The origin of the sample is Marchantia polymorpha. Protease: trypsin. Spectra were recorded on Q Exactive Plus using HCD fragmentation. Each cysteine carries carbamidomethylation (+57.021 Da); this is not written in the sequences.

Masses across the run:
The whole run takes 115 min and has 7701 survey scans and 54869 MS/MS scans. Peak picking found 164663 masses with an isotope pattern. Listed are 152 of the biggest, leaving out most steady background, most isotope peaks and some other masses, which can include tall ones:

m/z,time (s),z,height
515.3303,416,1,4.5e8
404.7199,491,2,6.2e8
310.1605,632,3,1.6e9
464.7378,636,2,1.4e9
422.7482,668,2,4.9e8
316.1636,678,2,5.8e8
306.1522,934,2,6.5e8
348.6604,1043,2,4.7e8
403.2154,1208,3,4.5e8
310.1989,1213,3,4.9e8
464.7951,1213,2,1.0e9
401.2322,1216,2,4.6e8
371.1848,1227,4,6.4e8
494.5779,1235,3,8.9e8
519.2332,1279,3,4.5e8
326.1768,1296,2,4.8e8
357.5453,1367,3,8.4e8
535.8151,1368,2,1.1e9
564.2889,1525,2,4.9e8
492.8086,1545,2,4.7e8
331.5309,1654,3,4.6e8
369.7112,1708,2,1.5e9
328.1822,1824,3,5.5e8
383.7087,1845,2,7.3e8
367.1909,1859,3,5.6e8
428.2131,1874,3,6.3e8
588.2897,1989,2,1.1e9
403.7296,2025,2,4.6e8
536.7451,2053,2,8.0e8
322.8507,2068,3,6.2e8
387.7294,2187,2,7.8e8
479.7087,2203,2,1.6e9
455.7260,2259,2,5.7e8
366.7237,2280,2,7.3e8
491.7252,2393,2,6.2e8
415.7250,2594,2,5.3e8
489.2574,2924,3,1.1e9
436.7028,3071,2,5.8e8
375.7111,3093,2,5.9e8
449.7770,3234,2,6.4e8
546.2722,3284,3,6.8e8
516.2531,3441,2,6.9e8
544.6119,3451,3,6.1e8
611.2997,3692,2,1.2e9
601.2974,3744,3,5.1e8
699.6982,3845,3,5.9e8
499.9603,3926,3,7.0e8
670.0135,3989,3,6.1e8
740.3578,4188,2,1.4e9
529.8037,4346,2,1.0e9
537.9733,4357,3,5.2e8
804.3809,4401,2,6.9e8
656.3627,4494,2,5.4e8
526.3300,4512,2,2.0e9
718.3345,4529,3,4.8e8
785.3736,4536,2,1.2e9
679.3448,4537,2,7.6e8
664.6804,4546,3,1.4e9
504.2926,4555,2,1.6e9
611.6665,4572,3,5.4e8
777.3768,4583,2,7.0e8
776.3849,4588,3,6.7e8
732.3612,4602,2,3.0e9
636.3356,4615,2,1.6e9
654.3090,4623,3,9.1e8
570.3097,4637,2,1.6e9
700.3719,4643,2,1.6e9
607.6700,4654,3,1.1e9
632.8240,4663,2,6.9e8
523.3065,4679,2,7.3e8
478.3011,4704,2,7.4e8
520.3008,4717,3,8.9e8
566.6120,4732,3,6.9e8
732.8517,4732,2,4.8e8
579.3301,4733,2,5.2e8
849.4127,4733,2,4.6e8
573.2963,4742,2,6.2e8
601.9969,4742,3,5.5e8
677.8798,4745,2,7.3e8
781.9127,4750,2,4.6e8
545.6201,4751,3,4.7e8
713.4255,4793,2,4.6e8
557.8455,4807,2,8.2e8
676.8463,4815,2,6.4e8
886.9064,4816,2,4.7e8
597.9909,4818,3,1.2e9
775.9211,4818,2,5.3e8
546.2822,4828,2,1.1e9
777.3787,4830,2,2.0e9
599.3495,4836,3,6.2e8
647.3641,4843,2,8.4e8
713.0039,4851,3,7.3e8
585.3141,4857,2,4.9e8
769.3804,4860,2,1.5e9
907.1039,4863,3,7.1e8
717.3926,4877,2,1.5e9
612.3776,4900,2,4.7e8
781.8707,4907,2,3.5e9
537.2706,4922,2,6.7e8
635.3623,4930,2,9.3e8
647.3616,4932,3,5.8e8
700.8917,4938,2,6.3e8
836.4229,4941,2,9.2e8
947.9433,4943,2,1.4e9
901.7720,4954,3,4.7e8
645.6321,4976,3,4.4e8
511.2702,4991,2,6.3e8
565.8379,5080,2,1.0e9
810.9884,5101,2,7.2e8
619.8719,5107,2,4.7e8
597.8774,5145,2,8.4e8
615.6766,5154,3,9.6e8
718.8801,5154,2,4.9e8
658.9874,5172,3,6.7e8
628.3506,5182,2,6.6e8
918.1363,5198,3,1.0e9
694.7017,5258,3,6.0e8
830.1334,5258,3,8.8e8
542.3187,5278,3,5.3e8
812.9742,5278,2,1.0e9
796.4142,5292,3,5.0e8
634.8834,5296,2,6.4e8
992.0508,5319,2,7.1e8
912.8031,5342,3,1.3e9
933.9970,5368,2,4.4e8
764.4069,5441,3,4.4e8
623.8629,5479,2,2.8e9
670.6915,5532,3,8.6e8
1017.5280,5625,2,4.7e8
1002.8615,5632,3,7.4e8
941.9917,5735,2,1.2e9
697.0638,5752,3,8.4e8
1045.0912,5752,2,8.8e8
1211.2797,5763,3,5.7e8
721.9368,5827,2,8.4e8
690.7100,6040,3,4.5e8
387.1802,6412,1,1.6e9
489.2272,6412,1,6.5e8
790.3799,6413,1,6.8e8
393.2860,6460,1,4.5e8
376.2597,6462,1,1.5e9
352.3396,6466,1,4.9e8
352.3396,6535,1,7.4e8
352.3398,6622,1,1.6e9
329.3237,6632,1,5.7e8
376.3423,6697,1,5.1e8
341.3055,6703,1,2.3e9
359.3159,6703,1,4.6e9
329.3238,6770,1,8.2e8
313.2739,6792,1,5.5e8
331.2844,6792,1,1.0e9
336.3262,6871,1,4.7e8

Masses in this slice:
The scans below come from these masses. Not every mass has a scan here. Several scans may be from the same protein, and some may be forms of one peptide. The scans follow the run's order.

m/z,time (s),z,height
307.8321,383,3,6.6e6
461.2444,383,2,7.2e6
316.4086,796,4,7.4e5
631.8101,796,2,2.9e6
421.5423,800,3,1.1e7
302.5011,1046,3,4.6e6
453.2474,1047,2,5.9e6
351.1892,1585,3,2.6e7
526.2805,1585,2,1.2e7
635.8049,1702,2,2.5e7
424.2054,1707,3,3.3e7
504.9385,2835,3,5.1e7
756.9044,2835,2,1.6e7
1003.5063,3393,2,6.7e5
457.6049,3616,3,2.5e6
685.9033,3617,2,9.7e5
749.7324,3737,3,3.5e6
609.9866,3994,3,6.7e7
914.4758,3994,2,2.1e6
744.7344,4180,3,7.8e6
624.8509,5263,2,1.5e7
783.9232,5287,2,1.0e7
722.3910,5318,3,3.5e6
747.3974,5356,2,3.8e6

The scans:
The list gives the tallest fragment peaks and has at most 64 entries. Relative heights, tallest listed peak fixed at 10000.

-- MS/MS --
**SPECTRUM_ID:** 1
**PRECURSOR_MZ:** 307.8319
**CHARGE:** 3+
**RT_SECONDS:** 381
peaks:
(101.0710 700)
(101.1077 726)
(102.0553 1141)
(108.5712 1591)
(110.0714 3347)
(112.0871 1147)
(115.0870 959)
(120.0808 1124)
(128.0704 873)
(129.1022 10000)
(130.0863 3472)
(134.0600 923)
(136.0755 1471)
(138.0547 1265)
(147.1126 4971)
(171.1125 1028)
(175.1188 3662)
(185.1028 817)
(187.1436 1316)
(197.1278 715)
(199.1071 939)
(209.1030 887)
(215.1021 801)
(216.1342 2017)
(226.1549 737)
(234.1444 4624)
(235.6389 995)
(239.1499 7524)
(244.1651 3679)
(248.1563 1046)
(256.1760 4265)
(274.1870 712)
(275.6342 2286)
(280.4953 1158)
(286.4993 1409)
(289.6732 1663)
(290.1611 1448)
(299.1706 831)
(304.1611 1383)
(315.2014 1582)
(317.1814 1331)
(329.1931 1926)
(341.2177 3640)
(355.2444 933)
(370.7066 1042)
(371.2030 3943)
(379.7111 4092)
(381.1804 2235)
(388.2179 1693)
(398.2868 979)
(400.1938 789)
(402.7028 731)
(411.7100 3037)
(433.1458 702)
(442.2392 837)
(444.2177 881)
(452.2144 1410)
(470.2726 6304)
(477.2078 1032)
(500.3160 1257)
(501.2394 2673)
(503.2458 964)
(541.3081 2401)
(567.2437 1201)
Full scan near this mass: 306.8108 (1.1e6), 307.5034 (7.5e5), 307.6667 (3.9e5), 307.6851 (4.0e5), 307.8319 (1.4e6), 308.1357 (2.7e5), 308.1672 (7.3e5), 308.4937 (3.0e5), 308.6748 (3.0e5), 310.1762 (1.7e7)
ID: VRVDAM(+15.99)SK
Match probability: 99%
From: T-complex protein 1 subunit beta (AXG93_1217s1050, A0A176VTZ8)
Assignments: y1-H2O = 129.1022, b2-NH3 = 239.1499, b4 = 470.2726, y1 = 147.1126, y2 = 234.1444, b2 = 256.1760, y7-CH4SO(2+) = 379.7111, internal-RVD = 371.2030, y1-NH3 = 130.0863, y7(2+) = 411.7100, b5 = 541.3081, y3 = 381.1804, y2-H2O = 216.1342, y4-CH4SO = 388.2179, y2-H2O(2+) = 108.5712, y4 = 452.2144, p-CH4SO(3+) = 286.4993, y3-CH4SO = 317.1814, y5 = 567.2437, immonium R-NH3 = 112.0871, b2-NH3(2+) = 120.0808, b4(2+) = 235.6389, y5-CH4SO = 503.2458, b3 = 355.2444, internal-RVDA = 442.2392, y7-H2O(2+) = 402.7028, immonium K = 101.1077

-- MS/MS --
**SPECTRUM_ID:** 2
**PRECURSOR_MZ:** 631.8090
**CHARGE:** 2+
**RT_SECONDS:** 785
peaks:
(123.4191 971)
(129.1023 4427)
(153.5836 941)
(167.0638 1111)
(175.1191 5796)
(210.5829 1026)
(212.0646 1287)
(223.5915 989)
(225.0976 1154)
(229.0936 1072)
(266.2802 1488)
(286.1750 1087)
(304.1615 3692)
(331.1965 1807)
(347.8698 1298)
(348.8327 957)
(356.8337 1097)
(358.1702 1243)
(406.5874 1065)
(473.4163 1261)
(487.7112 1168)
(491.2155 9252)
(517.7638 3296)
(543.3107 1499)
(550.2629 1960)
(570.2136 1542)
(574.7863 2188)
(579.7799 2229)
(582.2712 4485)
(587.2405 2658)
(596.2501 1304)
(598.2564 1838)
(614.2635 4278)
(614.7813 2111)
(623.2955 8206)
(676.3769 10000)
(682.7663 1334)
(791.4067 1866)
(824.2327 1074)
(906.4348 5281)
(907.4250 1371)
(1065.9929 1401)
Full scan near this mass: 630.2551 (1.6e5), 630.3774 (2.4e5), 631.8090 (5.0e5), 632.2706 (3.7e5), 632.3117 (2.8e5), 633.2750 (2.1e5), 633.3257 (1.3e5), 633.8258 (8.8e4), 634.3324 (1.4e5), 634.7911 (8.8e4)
ID: NNKDDPEKFR
Match probability: 99%
From: T-complex protein 1 subunit beta (AXG93_1217s1050, A0A176VTZ8)
Assignments: y5 = 676.3769, p-NH3(2+) = 623.2955, y1 = 175.1191, y7 = 906.4348, y8(2+) = 517.7638, b5 = 587.2405, y9(2+) = 574.7863, y6 = 791.4067, b5-NH3 = 570.2136, b2-NH3 = 212.0646, internal-NKD = 358.1702, b2 = 229.0936

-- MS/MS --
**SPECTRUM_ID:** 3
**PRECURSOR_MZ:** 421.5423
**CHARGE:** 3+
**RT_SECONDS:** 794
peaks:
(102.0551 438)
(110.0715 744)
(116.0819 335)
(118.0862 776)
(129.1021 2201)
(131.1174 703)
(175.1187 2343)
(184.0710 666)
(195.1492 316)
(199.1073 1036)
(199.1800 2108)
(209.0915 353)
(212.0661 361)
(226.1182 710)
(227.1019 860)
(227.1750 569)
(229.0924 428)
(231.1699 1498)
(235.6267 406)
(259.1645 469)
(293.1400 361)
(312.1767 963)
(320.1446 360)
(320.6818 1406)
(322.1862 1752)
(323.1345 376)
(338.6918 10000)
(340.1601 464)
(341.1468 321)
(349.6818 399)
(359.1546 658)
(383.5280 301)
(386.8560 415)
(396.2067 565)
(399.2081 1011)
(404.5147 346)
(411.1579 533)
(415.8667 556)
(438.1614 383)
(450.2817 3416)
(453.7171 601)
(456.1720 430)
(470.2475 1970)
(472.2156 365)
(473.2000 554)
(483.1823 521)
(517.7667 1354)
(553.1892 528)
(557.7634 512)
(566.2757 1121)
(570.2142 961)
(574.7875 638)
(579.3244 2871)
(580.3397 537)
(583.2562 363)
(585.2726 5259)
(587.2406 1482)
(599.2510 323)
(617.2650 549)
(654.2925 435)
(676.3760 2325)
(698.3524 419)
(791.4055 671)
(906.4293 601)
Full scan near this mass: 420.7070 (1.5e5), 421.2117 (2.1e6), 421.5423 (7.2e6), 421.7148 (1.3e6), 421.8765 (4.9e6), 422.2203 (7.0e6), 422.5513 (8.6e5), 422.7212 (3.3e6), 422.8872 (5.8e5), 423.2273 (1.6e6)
Same neutral mass as scan 2, in a different charge state and at about the same time. Recurring here: that scan's b2, b5, y1, y5, y6, y7, y8(2+) and y9(2+).
ID: NNKDDPEKFR
Match probability: 99%
From: T-complex protein 1 subunit beta (AXG93_1217s1050, A0A176VTZ8)
Assignments: y5(2+) = 338.6918, y3 = 450.2817, y4 = 579.3244, y1 = 175.1187, y5 = 676.3760, y2 = 322.1862, b5 = 587.2406, y8(2+) = 517.7667, y9-NH3(2+) = 566.2757, internal-PE-CO = 199.1073, b5-NH3 = 570.2142, internal-PE = 227.1019, y6 = 791.4055, internal-KDD = 359.1546, y9(2+) = 574.7875, y7(2+) = 453.7171, y7 = 906.4293, y6(2+) = 396.2067, p-NH3(3+) = 415.8667, internal-NKDD = 473.2000, b3-NH3 = 340.1601, immonium E = 102.0551, b2 = 229.0924, b4 = 472.2156, b2-NH3 = 212.0661, internal-PE-H2O = 209.0915, y9(3+) = 383.5280

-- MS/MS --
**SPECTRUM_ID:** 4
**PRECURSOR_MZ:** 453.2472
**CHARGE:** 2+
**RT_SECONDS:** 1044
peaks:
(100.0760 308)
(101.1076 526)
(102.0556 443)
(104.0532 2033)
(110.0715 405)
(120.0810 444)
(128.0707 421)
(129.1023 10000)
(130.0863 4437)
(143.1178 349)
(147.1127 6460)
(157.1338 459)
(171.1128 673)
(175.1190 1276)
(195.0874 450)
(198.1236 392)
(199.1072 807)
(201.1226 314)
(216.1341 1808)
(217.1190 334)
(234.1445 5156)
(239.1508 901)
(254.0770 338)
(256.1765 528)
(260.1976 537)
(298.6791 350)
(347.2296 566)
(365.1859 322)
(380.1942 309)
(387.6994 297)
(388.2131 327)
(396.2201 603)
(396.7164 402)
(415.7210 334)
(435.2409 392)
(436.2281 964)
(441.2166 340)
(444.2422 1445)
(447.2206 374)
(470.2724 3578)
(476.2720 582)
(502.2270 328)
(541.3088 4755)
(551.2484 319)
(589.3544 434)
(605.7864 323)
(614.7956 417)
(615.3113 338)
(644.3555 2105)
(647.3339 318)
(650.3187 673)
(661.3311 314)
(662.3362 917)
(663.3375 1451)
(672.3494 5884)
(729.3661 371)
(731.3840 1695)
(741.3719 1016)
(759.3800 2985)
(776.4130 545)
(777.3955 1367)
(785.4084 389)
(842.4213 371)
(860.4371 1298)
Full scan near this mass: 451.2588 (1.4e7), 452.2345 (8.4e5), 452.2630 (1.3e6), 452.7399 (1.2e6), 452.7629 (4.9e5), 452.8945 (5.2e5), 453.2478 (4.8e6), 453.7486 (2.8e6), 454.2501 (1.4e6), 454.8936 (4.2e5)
Against scan 1, the neutral mass is about 15.99 Da lighter. The peaks in common include scan 1's b2, b4, b5, y1 and y2. Shifted by that mass: that scan's y3 to 365.1859, y5 to 551.2484.
ID: VRVDAMSK
Match probability: 99%
From: T-complex protein 1 subunit beta (AXG93_1217s1050, A0A176VTZ8)
Assignments: y1-H2O = 129.1023, y1 = 147.1127, b6 = 672.3494, y2 = 234.1445, b5 = 541.3088, y1-NH3 = 130.0863, b4 = 470.2724, b7 = 759.3800, a6 = 644.3555, immonium M = 104.0532, y2-H2O = 216.1341, a7 = 731.3840, p-H2O(2+) = 444.2422, b7-H2O = 741.3719, b2-NH3 = 239.1508, y6 = 650.3187, b2 = 256.1765, immonium K = 101.1076, y2-NH3 = 217.1190, y3 = 365.1859, y5 = 551.2484, b7(2+) = 380.1942

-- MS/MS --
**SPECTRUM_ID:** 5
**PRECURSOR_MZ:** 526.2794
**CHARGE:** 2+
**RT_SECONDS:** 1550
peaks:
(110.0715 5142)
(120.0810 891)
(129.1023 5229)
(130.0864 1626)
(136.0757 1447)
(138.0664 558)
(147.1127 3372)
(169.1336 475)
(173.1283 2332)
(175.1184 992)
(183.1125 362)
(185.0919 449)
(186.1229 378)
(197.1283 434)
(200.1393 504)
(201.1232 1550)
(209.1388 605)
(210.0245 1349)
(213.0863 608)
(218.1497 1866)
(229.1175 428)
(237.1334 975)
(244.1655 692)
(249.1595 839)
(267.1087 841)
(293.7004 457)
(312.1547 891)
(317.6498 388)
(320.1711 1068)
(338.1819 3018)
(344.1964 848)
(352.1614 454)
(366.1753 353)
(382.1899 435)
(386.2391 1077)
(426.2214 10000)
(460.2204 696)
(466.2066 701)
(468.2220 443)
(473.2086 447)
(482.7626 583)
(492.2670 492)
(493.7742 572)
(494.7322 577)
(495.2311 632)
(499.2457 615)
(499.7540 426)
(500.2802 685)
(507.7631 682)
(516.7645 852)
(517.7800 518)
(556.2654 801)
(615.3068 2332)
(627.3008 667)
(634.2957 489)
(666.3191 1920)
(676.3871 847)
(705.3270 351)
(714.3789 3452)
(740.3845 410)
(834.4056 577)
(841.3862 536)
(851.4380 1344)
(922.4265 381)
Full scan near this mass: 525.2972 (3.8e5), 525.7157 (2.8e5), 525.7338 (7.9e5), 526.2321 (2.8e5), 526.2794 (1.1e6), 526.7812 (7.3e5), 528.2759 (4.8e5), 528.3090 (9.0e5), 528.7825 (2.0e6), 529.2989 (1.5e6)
ID: SLHVDNPAAK
Match probability: 99%
From: T-complex protein 1 subunit beta (AXG93_1217s1050, A0A176VTZ8)
Assignments: y8(2+) = 426.2214, y1-H2O = 129.1023, immonium H = 110.0715, y7 = 714.3789, y1 = 147.1127, b3 = 338.1819, a2 = 173.1283, y6 = 615.3068, b6 = 666.3191, y2 = 218.1497, y1-NH3 = 130.0864, b2 = 201.1232, y8 = 851.4380, y4 = 386.2391, b3-H2O = 320.1711, internal-HV = 237.1334, internal-HVDN = 466.2066, y5 = 500.2802, internal-HV-CO = 209.1388, y9(2+) = 482.7626, b8 = 834.4056, y2-H2O = 200.1393, internal-HVD = 352.1614, b7(2+) = 382.1899, b2-H2O = 183.1125

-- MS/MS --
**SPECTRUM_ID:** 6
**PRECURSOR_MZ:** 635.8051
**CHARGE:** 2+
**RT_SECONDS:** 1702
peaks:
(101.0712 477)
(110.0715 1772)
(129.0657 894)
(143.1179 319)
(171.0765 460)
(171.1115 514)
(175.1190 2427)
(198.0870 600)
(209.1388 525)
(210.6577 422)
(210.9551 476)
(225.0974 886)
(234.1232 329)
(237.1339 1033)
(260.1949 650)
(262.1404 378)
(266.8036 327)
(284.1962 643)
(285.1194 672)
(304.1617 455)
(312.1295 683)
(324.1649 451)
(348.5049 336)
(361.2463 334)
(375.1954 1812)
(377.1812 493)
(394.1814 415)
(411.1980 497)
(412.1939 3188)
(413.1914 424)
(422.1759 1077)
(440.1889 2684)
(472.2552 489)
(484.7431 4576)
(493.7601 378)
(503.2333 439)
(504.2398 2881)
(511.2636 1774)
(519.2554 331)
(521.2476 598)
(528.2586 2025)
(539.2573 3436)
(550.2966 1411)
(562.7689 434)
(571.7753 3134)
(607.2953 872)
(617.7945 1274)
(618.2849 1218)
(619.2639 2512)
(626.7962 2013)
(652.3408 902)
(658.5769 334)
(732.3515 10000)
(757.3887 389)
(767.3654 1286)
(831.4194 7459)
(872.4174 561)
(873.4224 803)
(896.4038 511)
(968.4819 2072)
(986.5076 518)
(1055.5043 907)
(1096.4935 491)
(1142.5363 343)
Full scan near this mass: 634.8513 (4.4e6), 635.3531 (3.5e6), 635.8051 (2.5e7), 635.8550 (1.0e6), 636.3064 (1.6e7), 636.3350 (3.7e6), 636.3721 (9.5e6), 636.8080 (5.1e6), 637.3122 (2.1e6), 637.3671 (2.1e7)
ID: GASSHVLDEAER
Match probability: 99%
From: T-complex protein 1 subunit beta (AXG93_1217s1050, A0A176VTZ8)
Assignments: y6 = 732.3515, y7 = 831.4194, y8(2+) = 484.7431, b6 = 539.2573, a5 = 412.1939, y10(2+) = 571.7753, y4 = 504.2398, b5 = 440.1889, y5 = 619.2639, y1 = 175.1190, y8 = 968.4819, y9(2+) = 528.2586, p-H2O(2+) = 626.7962, y3 = 375.1954, a6 = 511.2636, immonium H = 110.0715, b8 = 767.3654, b5-H2O = 422.1759, internal-HV = 237.1339, y9 = 1055.5043, b7 = 652.3408, b2 = 129.0657, internal-SH = 225.0974, y11(2+) = 607.2953, internal-SSH = 312.1295, b4-H2O = 285.1194, b3-H2O = 198.0870, b6-H2O = 521.2476, internal-HV-CO = 209.1388, b9 = 896.4038, internal-SSHV = 411.1980, b11 = 1096.4935, a2 = 101.0712, y2 = 304.1617, internal-SHV = 324.1649, y10-H2O(2+) = 562.7689, y10 = 1142.5363, y9-H2O(2+) = 519.2554

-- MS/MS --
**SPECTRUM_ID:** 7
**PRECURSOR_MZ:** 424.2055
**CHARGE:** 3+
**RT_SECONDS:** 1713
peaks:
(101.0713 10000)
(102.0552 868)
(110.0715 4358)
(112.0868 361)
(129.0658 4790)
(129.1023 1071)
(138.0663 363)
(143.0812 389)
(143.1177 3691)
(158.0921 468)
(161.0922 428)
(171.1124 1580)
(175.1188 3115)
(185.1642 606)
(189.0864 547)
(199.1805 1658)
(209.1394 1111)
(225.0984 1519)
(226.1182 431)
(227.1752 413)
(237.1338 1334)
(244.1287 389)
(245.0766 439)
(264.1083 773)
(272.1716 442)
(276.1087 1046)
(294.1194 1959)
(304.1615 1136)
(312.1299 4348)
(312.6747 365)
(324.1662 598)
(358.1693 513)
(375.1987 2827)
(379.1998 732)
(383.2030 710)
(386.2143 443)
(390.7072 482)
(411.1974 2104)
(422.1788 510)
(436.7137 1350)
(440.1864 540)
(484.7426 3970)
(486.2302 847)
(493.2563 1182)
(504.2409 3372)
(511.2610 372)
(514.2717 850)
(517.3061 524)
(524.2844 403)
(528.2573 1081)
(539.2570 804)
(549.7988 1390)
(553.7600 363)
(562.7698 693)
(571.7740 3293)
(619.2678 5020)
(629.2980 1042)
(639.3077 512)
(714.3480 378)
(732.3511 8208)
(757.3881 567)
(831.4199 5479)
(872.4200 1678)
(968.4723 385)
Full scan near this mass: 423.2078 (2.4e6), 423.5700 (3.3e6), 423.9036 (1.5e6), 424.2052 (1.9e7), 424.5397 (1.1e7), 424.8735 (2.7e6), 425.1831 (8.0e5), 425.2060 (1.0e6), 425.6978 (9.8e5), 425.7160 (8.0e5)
Same neutral mass as scan 6, at another charge and at about the same time. Shared peaks include that scan's y4, y5, y6, y7, y8, y8(2+), y9(2+) and y10(2+).
ID: GASSHVLDEAER
Match probability: 99%
From: T-complex protein 1 subunit beta (AXG93_1217s1050, A0A176VTZ8)
Assignments: a2 = 101.0713, y6 = 732.3511, y7 = 831.4199, y5 = 619.2678, b2 = 129.0658, immonium H = 110.0715, internal-SSH = 312.1299, y8(2+) = 484.7426, y4 = 504.2409, y10(2+) = 571.7740, y1 = 175.1188, y3 = 375.1987, internal-SSHV = 411.1974, internal-SSH-H2O = 294.1194, internal-SH = 225.0984, internal-HV = 237.1338, y2 = 304.1615, internal-HV-CO = 209.1394, y9(2+) = 528.2573, immonium E = 102.0552, y4-H2O = 486.2302, b6 = 539.2570, y10-H2O(2+) = 562.7698, internal-SHV = 324.1662, b5 = 440.1864, y3-NH3 = 358.1693, b5-H2O = 422.1788, y1-NH3 = 158.0921, internal-DE = 245.0766, y8 = 968.4723, y6-H2O = 714.3480, a6 = 511.2610, immonium R-NH3 = 112.0868

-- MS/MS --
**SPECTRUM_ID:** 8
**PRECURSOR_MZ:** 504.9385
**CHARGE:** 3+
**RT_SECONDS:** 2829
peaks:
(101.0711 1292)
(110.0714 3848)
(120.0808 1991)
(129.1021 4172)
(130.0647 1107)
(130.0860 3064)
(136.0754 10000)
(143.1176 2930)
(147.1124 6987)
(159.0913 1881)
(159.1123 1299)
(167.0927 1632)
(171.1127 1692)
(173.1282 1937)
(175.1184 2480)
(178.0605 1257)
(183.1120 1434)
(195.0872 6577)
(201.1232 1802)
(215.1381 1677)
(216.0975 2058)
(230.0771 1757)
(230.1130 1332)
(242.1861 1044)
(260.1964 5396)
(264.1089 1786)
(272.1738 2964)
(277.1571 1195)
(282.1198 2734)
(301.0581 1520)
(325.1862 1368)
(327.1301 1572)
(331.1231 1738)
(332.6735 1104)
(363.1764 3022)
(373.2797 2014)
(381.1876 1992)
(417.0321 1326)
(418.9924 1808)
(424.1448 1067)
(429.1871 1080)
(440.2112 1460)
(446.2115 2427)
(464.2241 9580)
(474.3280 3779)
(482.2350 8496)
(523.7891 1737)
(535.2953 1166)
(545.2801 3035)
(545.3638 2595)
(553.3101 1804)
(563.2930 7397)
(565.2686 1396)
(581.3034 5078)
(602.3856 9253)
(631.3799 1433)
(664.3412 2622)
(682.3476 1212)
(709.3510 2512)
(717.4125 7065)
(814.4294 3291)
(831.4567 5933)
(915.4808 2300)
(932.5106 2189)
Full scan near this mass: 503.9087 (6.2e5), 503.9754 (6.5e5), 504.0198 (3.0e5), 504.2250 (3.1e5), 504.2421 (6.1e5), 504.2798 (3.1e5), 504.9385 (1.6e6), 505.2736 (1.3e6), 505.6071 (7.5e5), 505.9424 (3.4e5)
ID: GHSVTVTNDGATILK
Match probability: 99%
From: T-complex protein 1 subunit beta (AXG93_1217s1050, A0A176VTZ8)
Assignments: b5-H2O = 464.2241, y6 = 602.3856, b5 = 482.2350, b6-H2O = 563.2930, y7 = 717.4125, y1 = 147.1124, b2 = 195.0872, y8 = 831.4567, y2 = 260.1964, b6 = 581.3034, y1-H2O = 129.1021, immonium H = 110.0714, y4 = 474.3280, y8-NH3 = 814.4294, y1-NH3 = 130.0860, b4-H2O = 363.1764, b3 = 282.1198, b7-H2O = 664.3412, y5 = 545.3638, y9-NH3 = 915.4808, y9 = 932.5106, internal-TN = 216.0975, y3 = 373.2797, b4 = 381.1876, internal-VT-CO = 173.1282, a6 = 553.3101, internal-VT = 201.1232, b3-H2O = 264.1089, internal-ND = 230.0771, internal-TND = 331.1231, internal-TI = 215.1381, a2 = 167.0927, internal-VT-H2O = 183.1120, internal-GAT = 230.1130, b7 = 682.3476, b7-H2O(2+) = 332.6735, y2-H2O = 242.1861

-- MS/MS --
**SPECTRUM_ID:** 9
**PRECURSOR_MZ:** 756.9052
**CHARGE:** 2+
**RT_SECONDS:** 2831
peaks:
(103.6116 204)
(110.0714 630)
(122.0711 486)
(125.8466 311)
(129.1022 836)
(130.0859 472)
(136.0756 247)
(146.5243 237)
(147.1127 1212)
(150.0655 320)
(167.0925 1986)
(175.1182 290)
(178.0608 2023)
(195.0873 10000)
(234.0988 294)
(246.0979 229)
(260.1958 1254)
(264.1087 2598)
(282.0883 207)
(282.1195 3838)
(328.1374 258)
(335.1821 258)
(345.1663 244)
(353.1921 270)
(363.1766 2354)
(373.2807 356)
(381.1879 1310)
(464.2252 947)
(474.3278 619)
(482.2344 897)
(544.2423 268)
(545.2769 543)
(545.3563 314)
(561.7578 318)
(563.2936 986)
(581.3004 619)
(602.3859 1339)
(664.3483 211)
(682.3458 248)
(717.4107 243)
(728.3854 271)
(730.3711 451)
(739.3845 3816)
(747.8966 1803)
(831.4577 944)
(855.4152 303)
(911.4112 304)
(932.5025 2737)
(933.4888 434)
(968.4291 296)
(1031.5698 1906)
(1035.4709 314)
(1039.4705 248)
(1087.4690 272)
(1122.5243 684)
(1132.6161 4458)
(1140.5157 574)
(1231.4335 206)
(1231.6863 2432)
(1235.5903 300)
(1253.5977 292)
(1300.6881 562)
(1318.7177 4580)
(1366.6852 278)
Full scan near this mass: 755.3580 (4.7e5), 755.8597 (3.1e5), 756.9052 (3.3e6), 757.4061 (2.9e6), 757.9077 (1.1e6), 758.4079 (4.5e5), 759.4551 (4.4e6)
The same neutral mass as scan 8, at another charge and at about the same time. The peaks in common include that scan's y2, y3, y4, y5, y6, y7, y8 and y9.
ID: GHSVTVTNDGATILK
Match probability: 99%
From: T-complex protein 1 subunit beta (AXG93_1217s1050, A0A176VTZ8)
Assignments: b2 = 195.0873, y13 = 1318.7177, y11 = 1132.6161, b3 = 282.1195, y9 = 932.5025, b3-H2O = 264.1087, y12 = 1231.6863, b4-H2O = 363.1766, a2 = 167.0925, y10 = 1031.5698, p-H2O(2+) = 747.8966, y6 = 602.3859, b4 = 381.1879, y2 = 260.1958, y1 = 147.1127, b6-H2O = 563.2936, b5-H2O = 464.2252, y8 = 831.4577, b5 = 482.2344, y1-H2O = 129.1022, b12-H2O = 1122.5243, immonium H = 110.0714, b6 = 581.3004, y4 = 474.3278, b12 = 1140.5157, y13-H2O = 1300.6881, y1-NH3 = 130.0859, y3 = 373.2807, b12-H2O(2+) = 561.7578, y5 = 545.3563, b9 = 911.4112, b13-H2O = 1235.5903, b10 = 968.4291, b13 = 1253.5977, b14 = 1366.6852, y14(2+) = 728.3854, a4 = 353.1921, b11 = 1039.4705, b7 = 682.3458, y7 = 717.4107, b7-H2O = 664.3483

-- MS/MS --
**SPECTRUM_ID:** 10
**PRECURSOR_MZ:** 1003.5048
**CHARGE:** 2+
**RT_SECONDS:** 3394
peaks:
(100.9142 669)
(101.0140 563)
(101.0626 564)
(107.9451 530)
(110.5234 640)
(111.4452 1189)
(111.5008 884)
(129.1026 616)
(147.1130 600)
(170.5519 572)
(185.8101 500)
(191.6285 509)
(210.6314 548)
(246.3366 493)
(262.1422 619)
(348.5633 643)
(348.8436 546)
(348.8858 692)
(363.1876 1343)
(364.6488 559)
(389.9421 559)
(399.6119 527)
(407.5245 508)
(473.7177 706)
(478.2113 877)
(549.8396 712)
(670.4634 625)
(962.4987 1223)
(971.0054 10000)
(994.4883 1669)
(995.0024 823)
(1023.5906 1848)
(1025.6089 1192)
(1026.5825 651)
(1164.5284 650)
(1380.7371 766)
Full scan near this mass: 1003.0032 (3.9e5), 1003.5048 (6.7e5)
ID: RIENANILVANTAM(+15.99)DTDK as its M+1 isotope
Match probability: 90%
From: T-complex protein 1 subunit beta (AXG93_1217s1050, A0A176VTZ8)
Assignments: p-CH4SO(2+) = 971.0054, b9 = 1023.5906, p-NH3(2+) = 994.4883, y3 = 363.1876, y4 = 478.2113, b13 = 1380.7371, y2 = 262.1422, y1-H2O = 129.1026, y1 = 147.1130

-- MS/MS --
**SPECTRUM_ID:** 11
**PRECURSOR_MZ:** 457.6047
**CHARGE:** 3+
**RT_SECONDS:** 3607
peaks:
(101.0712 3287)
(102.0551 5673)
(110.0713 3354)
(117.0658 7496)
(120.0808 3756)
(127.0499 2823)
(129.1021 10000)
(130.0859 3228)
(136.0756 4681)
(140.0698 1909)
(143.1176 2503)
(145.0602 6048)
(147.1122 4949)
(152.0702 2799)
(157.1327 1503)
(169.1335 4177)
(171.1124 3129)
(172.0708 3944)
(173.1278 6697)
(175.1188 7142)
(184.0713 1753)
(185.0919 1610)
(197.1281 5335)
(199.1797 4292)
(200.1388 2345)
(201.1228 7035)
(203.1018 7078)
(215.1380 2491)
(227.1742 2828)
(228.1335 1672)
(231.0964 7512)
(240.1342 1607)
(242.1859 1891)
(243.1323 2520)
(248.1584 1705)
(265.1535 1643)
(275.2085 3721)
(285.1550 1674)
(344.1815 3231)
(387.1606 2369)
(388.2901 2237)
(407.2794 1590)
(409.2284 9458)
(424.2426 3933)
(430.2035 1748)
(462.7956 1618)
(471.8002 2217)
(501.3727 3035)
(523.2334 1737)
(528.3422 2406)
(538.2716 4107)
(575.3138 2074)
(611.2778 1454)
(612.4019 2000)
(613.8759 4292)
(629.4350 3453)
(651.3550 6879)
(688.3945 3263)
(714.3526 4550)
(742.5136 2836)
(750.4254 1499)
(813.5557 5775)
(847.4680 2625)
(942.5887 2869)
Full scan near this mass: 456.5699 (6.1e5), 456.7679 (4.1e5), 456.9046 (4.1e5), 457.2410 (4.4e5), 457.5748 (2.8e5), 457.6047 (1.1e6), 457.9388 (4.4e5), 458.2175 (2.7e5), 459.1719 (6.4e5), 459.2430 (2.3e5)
ID: GSGNLEAIQIIKK
Match probability: 99%
From: T-complex protein 1 subunit beta (AXG93_1217s1050, A0A176VTZ8)
Assignments: y1-H2O = 129.1021, a2 = 117.0658, b2 = 145.0602, y7 = 813.5557, immonium E = 102.0551, y1 = 147.1122, y11(2+) = 613.8759, y2 = 275.2085, y5 = 629.4350, immonium Q = 101.0712, y1-NH3 = 130.0859, y4 = 501.3727, y8 = 942.5887, y6 = 742.5136, b2-H2O = 127.0499, y9(2+) = 528.3422, y3 = 388.2901, y8(2+) = 471.8002, y5-NH3 = 612.4019, b3-H2O = 184.0713, internal-GNL = 285.1550, y8-H2O(2+) = 462.7956, y7(2+) = 407.2794, b7-H2O = 611.2778

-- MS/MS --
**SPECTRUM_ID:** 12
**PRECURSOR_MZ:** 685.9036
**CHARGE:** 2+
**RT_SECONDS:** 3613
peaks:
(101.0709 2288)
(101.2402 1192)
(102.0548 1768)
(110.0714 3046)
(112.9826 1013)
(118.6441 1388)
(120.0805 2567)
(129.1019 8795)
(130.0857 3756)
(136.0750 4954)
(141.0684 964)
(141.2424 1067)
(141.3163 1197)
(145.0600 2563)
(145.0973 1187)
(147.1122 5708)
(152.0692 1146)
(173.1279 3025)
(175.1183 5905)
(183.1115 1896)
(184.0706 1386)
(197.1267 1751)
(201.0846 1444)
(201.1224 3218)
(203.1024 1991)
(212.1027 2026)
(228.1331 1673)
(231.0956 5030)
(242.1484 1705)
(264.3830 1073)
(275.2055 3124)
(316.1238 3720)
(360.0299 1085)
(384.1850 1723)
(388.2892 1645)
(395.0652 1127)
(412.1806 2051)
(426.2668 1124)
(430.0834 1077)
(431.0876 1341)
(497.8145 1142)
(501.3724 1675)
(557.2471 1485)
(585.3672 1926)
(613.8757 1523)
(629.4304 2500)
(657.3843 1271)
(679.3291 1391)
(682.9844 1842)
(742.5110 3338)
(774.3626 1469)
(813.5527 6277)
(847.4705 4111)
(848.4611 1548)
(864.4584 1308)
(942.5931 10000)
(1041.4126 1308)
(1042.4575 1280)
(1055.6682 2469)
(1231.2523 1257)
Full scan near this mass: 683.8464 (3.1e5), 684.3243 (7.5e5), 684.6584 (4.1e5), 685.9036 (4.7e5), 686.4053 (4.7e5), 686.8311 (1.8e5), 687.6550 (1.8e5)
Same neutral mass as scan 11, at another charge and at about the same time. The peaks in common include that scan's y2, y3, y4, y5, y6, y7, y8 and y11(2+).
ID: GSGNLEAIQIIKK
Match probability: 99%
From: T-complex protein 1 subunit beta (AXG93_1217s1050, A0A176VTZ8)
Assignments: y8 = 942.5931, y1-H2O = 129.1019, y7 = 813.5527, y1 = 147.1122, y1-NH3 = 130.0857, b4 = 316.1238, y6 = 742.5110, y2 = 275.2055, b2 = 145.0600, y5 = 629.4304, y9 = 1055.6682, immonium Q = 101.0709, b5-NH3 = 412.1806, y10(2+) = 585.3672, immonium E = 102.0548, y4 = 501.3724, y3 = 388.2892, y11(2+) = 613.8757, b3-H2O = 184.0706, y12(2+) = 657.3843, internal-AIQI = 426.2668

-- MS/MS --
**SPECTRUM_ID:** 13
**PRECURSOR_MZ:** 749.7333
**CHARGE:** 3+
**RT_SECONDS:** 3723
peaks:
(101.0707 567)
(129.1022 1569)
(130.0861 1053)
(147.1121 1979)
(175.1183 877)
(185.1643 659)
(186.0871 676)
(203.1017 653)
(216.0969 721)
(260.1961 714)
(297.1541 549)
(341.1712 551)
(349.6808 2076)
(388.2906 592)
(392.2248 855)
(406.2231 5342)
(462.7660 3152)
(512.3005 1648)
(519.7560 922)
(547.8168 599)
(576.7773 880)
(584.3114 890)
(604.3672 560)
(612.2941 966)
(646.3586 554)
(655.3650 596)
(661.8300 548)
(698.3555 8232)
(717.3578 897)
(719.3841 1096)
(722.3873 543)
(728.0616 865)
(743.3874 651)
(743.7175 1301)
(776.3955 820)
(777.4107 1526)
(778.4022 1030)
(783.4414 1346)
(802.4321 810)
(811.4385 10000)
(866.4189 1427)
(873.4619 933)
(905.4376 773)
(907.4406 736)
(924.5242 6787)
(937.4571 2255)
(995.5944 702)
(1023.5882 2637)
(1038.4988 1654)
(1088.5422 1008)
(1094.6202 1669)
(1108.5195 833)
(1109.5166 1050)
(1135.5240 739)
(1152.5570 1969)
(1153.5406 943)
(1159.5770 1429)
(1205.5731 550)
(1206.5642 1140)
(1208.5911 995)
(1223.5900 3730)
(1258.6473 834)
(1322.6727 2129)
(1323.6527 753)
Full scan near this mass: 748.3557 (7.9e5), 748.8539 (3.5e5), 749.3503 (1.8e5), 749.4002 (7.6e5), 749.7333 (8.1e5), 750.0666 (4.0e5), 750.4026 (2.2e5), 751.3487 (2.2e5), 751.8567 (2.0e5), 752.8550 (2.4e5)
ID: RIENANILVANTAM(+15.99)DTDKIK as its M+1 isotope
Match probability: 99%
From: T-complex protein 1 subunit beta (AXG93_1217s1050, A0A176VTZ8)
Assignments: b7 = 811.4385, b6 = 698.3555, b8 = 924.5242, b7(2+) = 406.2231, y11 = 1223.5900, b8(2+) = 462.7660, b9 = 1023.5882, y8 = 937.4571, y12 = 1322.6727, b6(2+) = 349.6808, y1 = 147.1121, y10 = 1152.5570, b10 = 1094.6202, y9 = 1038.4988, b9(2+) = 512.3005, y1-H2O = 129.1022, y7 = 866.4189, a7 = 783.4414, p-NH3(3+) = 743.7175, y11-NH3 = 1206.5642, y6 = 719.3841, y1-NH3 = 130.0861, y11(2+) = 612.2941, y8-CH4SO = 873.4619, y9(2+) = 519.7560, b5 = 584.3114, y10(2+) = 576.7773, p-CH4SO(3+) = 728.0616, y7-CH4SO = 802.4321, y10-NH3 = 1135.5240, internal-NT = 216.0969, y2 = 260.1961, a9 = 995.5944, internal-NA = 186.0871, p-H2O(3+) = 743.3874, b10(2+) = 547.8168, b12(2+) = 655.3650, y3 = 388.2906, y5 = 604.3672, b12-H2O(2+) = 646.3586, b6-NH3(2+) = 341.1712, y11-H2O = 1205.5731, y12(2+) = 661.8300

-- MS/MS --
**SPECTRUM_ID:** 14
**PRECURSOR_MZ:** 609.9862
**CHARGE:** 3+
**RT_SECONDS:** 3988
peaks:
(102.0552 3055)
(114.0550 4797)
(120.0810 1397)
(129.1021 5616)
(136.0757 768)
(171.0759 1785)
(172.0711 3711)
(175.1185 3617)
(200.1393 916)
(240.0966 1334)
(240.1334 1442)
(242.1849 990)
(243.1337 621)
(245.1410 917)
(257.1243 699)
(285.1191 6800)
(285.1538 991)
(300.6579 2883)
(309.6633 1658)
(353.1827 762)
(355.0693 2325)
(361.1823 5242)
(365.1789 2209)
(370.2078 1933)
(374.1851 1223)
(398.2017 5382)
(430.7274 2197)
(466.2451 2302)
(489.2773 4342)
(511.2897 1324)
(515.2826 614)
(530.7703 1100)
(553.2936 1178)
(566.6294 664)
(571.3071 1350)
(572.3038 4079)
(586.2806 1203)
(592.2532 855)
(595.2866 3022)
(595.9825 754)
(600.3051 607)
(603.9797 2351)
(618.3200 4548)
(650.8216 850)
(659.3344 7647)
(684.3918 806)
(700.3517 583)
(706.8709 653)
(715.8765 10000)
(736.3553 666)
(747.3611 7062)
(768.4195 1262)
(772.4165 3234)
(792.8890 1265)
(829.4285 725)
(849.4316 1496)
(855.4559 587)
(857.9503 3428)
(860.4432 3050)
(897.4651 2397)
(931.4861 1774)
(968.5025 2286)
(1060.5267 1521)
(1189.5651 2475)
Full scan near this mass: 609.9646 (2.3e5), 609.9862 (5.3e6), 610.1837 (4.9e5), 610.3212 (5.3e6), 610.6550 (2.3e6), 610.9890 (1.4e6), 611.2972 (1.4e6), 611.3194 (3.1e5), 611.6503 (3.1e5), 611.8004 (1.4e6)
ID: (+42.01)-AGNILKEEALEEKGER
Match probability: 99%
From: T-complex protein 1 subunit beta (AXG93_1217s1050, A0A176VTZ8)
Assignments: y12(2+) = 715.8765, y11(2+) = 659.3344, y6 = 747.3611, b3 = 285.1191, b4 = 398.2017, y3 = 361.1823, b1 = 114.0550, y5 = 618.3200, y4 = 489.2773, y15(3+) = 572.3038, internal-GN = 172.0711, y1 = 175.1185, y15(2+) = 857.9503, y13(2+) = 772.4165, immonium E = 102.0552, y7 = 860.4432, y10(2+) = 595.2866, y5-H2O(2+) = 300.6579, y10 = 1189.5651, b8 = 897.4651, p-H2O(3+) = 603.9797, y8(2+) = 466.2451, b9 = 968.5025, y6-H2O(2+) = 365.1789, y7(2+) = 430.7274, a4 = 370.2078, b2 = 171.0759, y8 = 931.4861, y5(2+) = 309.6633, y9 = 1060.5267, y15-NH3(2+) = 849.4316, b5 = 511.2897, b7 = 768.4195, y6(2+) = 374.1851, y10-H2O(2+) = 586.2806, y14(3+) = 553.2936, y9(2+) = 530.7703, internal-GNI = 285.1538, internal-LK = 242.1849, y4(2+) = 245.1410, y11-NH3(2+) = 650.8216, a3 = 257.1243, y12-H2O(2+) = 706.8709, internal-LE = 243.1337, y13(3+) = 515.2826, y5-H2O = 600.3051

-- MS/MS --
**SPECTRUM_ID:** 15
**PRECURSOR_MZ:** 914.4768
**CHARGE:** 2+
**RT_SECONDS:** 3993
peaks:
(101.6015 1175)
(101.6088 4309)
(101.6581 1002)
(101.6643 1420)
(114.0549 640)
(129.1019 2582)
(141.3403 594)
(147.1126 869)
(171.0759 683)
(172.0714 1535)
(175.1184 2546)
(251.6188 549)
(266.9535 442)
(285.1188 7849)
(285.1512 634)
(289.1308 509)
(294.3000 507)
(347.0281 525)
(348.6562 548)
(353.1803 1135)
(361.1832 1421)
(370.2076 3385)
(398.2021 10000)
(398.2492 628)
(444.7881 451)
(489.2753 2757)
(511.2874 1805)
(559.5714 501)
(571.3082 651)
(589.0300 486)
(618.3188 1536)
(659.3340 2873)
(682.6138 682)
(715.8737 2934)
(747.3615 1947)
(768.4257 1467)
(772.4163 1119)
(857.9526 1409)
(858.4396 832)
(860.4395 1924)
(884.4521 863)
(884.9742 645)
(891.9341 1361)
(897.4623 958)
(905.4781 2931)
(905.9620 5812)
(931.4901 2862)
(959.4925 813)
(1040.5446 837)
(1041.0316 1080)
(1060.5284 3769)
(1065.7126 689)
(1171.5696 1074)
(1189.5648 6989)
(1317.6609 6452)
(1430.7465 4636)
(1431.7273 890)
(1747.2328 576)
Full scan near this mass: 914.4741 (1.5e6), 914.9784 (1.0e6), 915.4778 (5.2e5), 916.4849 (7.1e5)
The same neutral mass as scan 14, in a different charge state and at about the same time. The peaks in common include scan 14's y7, y8, y9, y10, y11(2+), y12(2+), y13(2+) and y15(2+).
ID: (+42.01)-AGNILKEEALEEKGER
Match probability: 99%
From: T-complex protein 1 subunit beta (AXG93_1217s1050, A0A176VTZ8)
Assignments: b4 = 398.2021, b3 = 285.1188, y10 = 1189.5648, y11 = 1317.6609, p-NH3(2+) = 905.9620, y12 = 1430.7465, y9 = 1060.5284, a4 = 370.2076, y12(2+) = 715.8737, p-H2O(2+) = 905.4781, y11(2+) = 659.3340, y8 = 931.4901, y4 = 489.2753, y1 = 175.1184, y6 = 747.3615, y7 = 860.4395, b5 = 511.2874, y5 = 618.3188, internal-GN = 172.0714, b7 = 768.4257, y3 = 361.1832, y15(2+) = 857.9526, y13(2+) = 772.4163, y10-H2O = 1171.5696, b8 = 897.4623, b2 = 171.0759, b1 = 114.0549

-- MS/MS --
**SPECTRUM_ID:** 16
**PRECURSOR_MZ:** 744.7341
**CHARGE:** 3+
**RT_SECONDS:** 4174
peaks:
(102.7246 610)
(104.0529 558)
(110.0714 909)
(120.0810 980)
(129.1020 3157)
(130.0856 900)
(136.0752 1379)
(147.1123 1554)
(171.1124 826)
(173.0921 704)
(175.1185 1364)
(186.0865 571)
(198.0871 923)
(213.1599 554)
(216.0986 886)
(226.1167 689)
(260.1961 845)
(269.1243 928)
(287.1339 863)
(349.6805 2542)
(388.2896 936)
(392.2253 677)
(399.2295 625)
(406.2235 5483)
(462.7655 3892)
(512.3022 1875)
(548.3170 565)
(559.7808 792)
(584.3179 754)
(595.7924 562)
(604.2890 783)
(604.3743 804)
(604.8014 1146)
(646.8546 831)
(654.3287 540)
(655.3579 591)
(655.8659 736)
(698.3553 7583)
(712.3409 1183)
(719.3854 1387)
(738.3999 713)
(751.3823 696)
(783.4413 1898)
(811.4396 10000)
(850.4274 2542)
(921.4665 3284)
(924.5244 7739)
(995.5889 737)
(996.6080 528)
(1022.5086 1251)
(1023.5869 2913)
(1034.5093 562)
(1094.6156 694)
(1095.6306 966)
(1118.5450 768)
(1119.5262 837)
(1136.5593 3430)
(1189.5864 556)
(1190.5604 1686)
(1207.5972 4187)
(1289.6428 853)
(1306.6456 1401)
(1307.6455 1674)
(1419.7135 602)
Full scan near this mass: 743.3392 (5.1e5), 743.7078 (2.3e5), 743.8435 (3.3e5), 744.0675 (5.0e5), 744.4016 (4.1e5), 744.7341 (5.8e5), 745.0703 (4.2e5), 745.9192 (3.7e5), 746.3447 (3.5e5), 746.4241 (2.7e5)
ID: RIENANILVANTAMDTDKIK as its M+2 isotope
Match probability: 99%
From: T-complex protein 1 subunit beta (AXG93_1217s1050, A0A176VTZ8)
Assignments: b7 = 811.4396, b8 = 924.5244, b6 = 698.3553, b7(2+) = 406.2235, y11 = 1207.5972, b8(2+) = 462.7655, y10 = 1136.5593, y8 = 921.4665, y1-H2O = 129.1020, b9 = 1023.5869, b6(2+) = 349.6805, y7 = 850.4274, a7 = 783.4413, b9(2+) = 512.3022, y11-NH3 = 1190.5604, y12 M+1 = 1307.6455, y1 = 147.1123, y12 = 1306.6456, y6 = 719.3854, y9 = 1022.5086, y3 = 388.2896, internal-ANT-H2O = 269.1243, internal-NT-H2O = 198.0871, y1-NH3 = 130.0856, internal-NT = 216.0986, internal-ANT = 287.1339, y12-NH3 = 1289.6428, y2 = 260.1961, y10-NH3 = 1119.5262, b12-NH3(2+) = 646.8546, internal-VA = 171.1124, y5 = 604.3743, y10-H2O(2+) = 559.7808, y10-H2O = 1118.5450, b5 = 584.3179, a9 = 995.5889, p-NH3(3+) = 738.3999, internal-TA = 173.0921, b10 = 1094.6156, b3 = 399.2295, b12(2+) = 655.3579, internal-NA = 186.0865, y11-NH3(2+) = 595.7924, immonium M = 104.0529, y11-H2O = 1189.5864, internal-LV = 213.1599

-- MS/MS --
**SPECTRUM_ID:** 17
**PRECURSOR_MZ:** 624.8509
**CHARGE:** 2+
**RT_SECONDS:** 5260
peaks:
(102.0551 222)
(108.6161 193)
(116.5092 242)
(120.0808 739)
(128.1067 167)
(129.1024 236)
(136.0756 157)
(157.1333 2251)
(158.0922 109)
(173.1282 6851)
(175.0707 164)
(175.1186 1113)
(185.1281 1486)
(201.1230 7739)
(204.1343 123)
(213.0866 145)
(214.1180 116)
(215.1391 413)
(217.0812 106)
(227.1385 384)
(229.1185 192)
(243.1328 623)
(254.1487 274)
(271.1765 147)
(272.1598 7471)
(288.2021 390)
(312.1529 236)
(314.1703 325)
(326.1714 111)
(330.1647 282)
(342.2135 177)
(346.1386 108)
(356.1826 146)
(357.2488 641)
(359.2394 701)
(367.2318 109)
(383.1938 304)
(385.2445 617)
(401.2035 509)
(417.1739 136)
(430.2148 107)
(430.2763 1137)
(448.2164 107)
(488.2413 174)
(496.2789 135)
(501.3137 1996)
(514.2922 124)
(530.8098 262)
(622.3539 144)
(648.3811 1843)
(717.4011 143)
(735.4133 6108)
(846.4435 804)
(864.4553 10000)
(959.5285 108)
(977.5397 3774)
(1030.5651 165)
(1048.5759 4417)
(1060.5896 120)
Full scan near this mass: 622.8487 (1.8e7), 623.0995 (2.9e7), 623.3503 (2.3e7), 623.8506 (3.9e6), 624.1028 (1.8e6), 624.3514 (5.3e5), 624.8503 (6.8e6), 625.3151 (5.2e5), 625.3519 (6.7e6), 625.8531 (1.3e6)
ID: SLAIESFAAALR
Match probability: 99%
From: T-complex protein 1 subunit beta (AXG93_1217s1050, A0A176VTZ8)
Assignments: y8 = 864.4553, b2 = 201.1230, b3 = 272.1598, a2 = 173.1282, y7 = 735.4133, y10 = 1048.5759, y9 = 977.5397, internal-LA-CO = 157.1333, y5 = 501.3137, y6 = 648.3811, internal-LA = 185.1281, y4 = 430.2763, y1 = 175.1186, y8-H2O = 846.4435, immonium F = 120.0808, y3 = 359.2394, a4 = 357.2488, internal-IE = 243.1328, b4 = 385.2445, internal-AIES = 401.2035, internal-IE-CO = 215.1391, y2 = 288.2021, internal-AIE = 314.1703, internal-IES = 330.1647, b3-H2O = 254.1487, internal-IES-H2O = 312.1529, immonium E = 102.0551, y3-NH3 = 342.2135, y10-H2O = 1030.5651, y2-NH3 = 271.1765, y7-H2O = 717.4011, b5-H2O = 496.2789, internal-AAA = 214.1180, y1-NH3 = 158.0922, b4-H2O = 367.2318, y9-H2O = 959.5285, internal-ES = 217.0812

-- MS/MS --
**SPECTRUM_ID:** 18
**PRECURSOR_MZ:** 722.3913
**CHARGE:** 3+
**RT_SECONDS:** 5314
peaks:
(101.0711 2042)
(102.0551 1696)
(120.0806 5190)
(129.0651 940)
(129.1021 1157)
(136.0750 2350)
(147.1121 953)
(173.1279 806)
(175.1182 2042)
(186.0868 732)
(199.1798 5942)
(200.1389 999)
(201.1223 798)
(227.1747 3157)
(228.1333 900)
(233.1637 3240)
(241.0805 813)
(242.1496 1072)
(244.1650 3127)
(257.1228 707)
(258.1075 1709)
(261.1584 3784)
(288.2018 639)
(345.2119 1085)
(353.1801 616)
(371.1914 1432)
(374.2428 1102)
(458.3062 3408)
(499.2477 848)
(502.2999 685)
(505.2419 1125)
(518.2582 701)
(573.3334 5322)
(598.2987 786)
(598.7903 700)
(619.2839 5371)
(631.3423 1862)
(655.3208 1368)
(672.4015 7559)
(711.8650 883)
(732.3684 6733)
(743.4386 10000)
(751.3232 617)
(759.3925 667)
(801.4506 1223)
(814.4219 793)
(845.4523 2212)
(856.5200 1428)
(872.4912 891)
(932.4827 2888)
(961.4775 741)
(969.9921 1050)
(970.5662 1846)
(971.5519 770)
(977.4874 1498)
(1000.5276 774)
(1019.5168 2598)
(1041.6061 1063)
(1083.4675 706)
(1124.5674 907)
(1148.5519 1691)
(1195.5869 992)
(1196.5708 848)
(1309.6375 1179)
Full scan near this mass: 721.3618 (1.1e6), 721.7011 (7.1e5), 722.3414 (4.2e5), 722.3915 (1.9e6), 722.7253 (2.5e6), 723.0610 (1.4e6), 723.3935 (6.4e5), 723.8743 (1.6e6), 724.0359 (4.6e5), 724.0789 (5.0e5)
ID: ILSQDKEYFANLAVDAVLR
Match probability: 99%
From: T-complex protein 1 subunit beta (AXG93_1217s1050, A0A176VTZ8)
Assignments: y7 = 743.4386, y6 = 672.4015, y13-NH3(2+) = 732.3684, a2 = 199.1798, y5 = 573.3334, immonium F = 120.0806, y4 = 458.3062, b2 = 227.1747, immonium Y = 136.0750, immonium Q = 101.0711, y1 = 175.1182, y9 = 970.5662, immonium E = 102.0551, b8 = 977.4874, y8 = 856.5200, b11(2+) = 655.3208, b11 = 1309.6375, y10 = 1041.6061, y17(2+) = 969.9921, internal-NL-CO = 200.1389, b10 = 1195.5869, b9 = 1124.5674, internal-NL = 228.1333, b12(2+) = 711.8650, internal-LS-CO = 173.1279, internal-LS = 201.1223, b7 = 814.4219, b10(2+) = 598.2987, y17-NH3(2+) = 961.4775, internal-AN = 186.0868, y2 = 288.2018

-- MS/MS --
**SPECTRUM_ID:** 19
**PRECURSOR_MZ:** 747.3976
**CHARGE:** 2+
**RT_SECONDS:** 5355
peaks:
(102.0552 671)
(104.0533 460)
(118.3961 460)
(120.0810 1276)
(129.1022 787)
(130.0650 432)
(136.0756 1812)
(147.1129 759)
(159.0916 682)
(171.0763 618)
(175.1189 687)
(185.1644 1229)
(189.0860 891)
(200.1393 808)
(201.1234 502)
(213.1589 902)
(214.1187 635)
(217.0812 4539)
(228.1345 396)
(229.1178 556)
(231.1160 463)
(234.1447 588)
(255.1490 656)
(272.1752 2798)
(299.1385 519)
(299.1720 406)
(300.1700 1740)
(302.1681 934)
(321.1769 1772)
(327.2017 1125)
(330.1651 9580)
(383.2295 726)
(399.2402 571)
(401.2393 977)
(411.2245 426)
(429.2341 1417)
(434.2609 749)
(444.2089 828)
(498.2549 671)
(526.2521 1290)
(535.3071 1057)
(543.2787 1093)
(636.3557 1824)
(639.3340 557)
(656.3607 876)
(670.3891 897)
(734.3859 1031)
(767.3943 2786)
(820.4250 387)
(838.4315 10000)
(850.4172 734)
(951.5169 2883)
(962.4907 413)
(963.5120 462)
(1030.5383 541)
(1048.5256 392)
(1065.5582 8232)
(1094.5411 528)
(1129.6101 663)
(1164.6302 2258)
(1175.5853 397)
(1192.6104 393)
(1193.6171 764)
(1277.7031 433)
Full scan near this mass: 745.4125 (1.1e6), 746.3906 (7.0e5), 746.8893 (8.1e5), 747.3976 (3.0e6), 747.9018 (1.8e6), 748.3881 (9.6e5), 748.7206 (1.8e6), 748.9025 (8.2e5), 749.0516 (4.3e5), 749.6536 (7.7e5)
ID: TDLVNIAMTTLSSK
Match probability: 99%
From: T-complex protein 1 subunit beta (AXG93_1217s1050, A0A176VTZ8)
Assignments: y8 = 838.4315, b3 = 330.1651, y10 = 1065.5582, b2 = 217.0812, y9 = 951.5169, y7 = 767.3943, y11 = 1164.6302, y6 = 636.3557, y3 = 321.1769, b4 = 429.2341, b5-NH3 = 526.2521, internal-LV-CO = 185.1644, internal-LVN = 327.2017, b5 = 543.2787, y5 = 535.3071, a4 = 401.2393, a3 = 302.1681, internal-LV = 213.1589, a2 = 189.0860, b6 = 656.3607, internal-NI-CO = 200.1393, y1-H2O = 129.1022, y1 = 147.1129, y4 = 434.2609, internal-VN = 214.1187, y2 = 234.1447, b6-NH3 = 639.3340, internal-DL = 229.1178, internal-LS = 201.1234, immonium M = 104.0533, y12 = 1277.7031, b4-H2O = 411.2245, internal-NIA = 299.1720, internal-NI = 228.1345, y10-NH3 = 1048.5256, y8-H2O = 820.4250

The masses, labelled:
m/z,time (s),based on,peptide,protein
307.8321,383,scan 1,VRVDAM(+15.99)SK,T-complex protein 1 subunit beta (A0A176VTZ8)
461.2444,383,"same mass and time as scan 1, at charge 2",VRVDAM(+15.99)SK,T-complex protein 1 subunit beta (A0A176VTZ8)
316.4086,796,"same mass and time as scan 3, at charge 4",NNKDDPEKFR,T-complex protein 1 subunit beta (A0A176VTZ8)
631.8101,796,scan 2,NNKDDPEKFR,T-complex protein 1 subunit beta (A0A176VTZ8)
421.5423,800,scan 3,NNKDDPEKFR,T-complex protein 1 subunit beta (A0A176VTZ8)
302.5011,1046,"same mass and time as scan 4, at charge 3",VRVDAMSK,T-complex protein 1 subunit beta (A0A176VTZ8)
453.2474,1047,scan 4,VRVDAMSK,T-complex protein 1 subunit beta (A0A176VTZ8)
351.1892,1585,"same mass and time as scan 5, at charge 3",SLHVDNPAAK,T-complex protein 1 subunit beta (A0A176VTZ8)
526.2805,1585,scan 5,SLHVDNPAAK,T-complex protein 1 subunit beta (A0A176VTZ8)
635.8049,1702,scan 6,GASSHVLDEAER,T-complex protein 1 subunit beta (A0A176VTZ8)
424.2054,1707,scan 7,GASSHVLDEAER,T-complex protein 1 subunit beta (A0A176VTZ8)
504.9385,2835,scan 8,GHSVTVTNDGATILK,T-complex protein 1 subunit beta (A0A176VTZ8)
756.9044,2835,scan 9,GHSVTVTNDGATILK,T-complex protein 1 subunit beta (A0A176VTZ8)
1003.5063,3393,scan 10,RIENANILVANTAM(+15.99)DTDK as its M+1 isotope,T-complex protein 1 subunit beta (A0A176VTZ8)
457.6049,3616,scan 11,GSGNLEAIQIIKK,T-complex protein 1 subunit beta (A0A176VTZ8)
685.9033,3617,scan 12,GSGNLEAIQIIKK,T-complex protein 1 subunit beta (A0A176VTZ8)
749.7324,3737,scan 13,RIENANILVANTAM(+15.99)DTDKIK as its M+1 isotope,T-complex protein 1 subunit beta (A0A176VTZ8)
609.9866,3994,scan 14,(+42.01)-AGNILKEEALEEKGER,T-complex protein 1 subunit beta (A0A176VTZ8)
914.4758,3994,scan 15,(+42.01)-AGNILKEEALEEKGER,T-complex protein 1 subunit beta (A0A176VTZ8)
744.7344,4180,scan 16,RIENANILVANTAMDTDKIK as its M+2 isotope,T-complex protein 1 subunit beta (A0A176VTZ8)
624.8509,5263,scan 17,SLAIESFAAALR,T-complex protein 1 subunit beta (A0A176VTZ8)
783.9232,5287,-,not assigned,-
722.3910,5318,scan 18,ILSQDKEYFANLAVDAVLR,T-complex protein 1 subunit beta (A0A176VTZ8)
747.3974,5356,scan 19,TDLVNIAMTTLSSK,T-complex protein 1 subunit beta (A0A176VTZ8)

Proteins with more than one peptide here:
- Scans 1, 2, 3, 4, 5, 6, 7, 8, 9, 10, 11, 12, 13, 14, 15, 16, 17, 18 and 19: 12 peptides of T-complex protein 1 subunit beta (AXG93_1217s1050, A0A176VTZ8). These scans cover residues 54-69, 104-128, 193-235, 238-250, 277-296, 302-309, 423-434 and 479-490 of its 578 residues.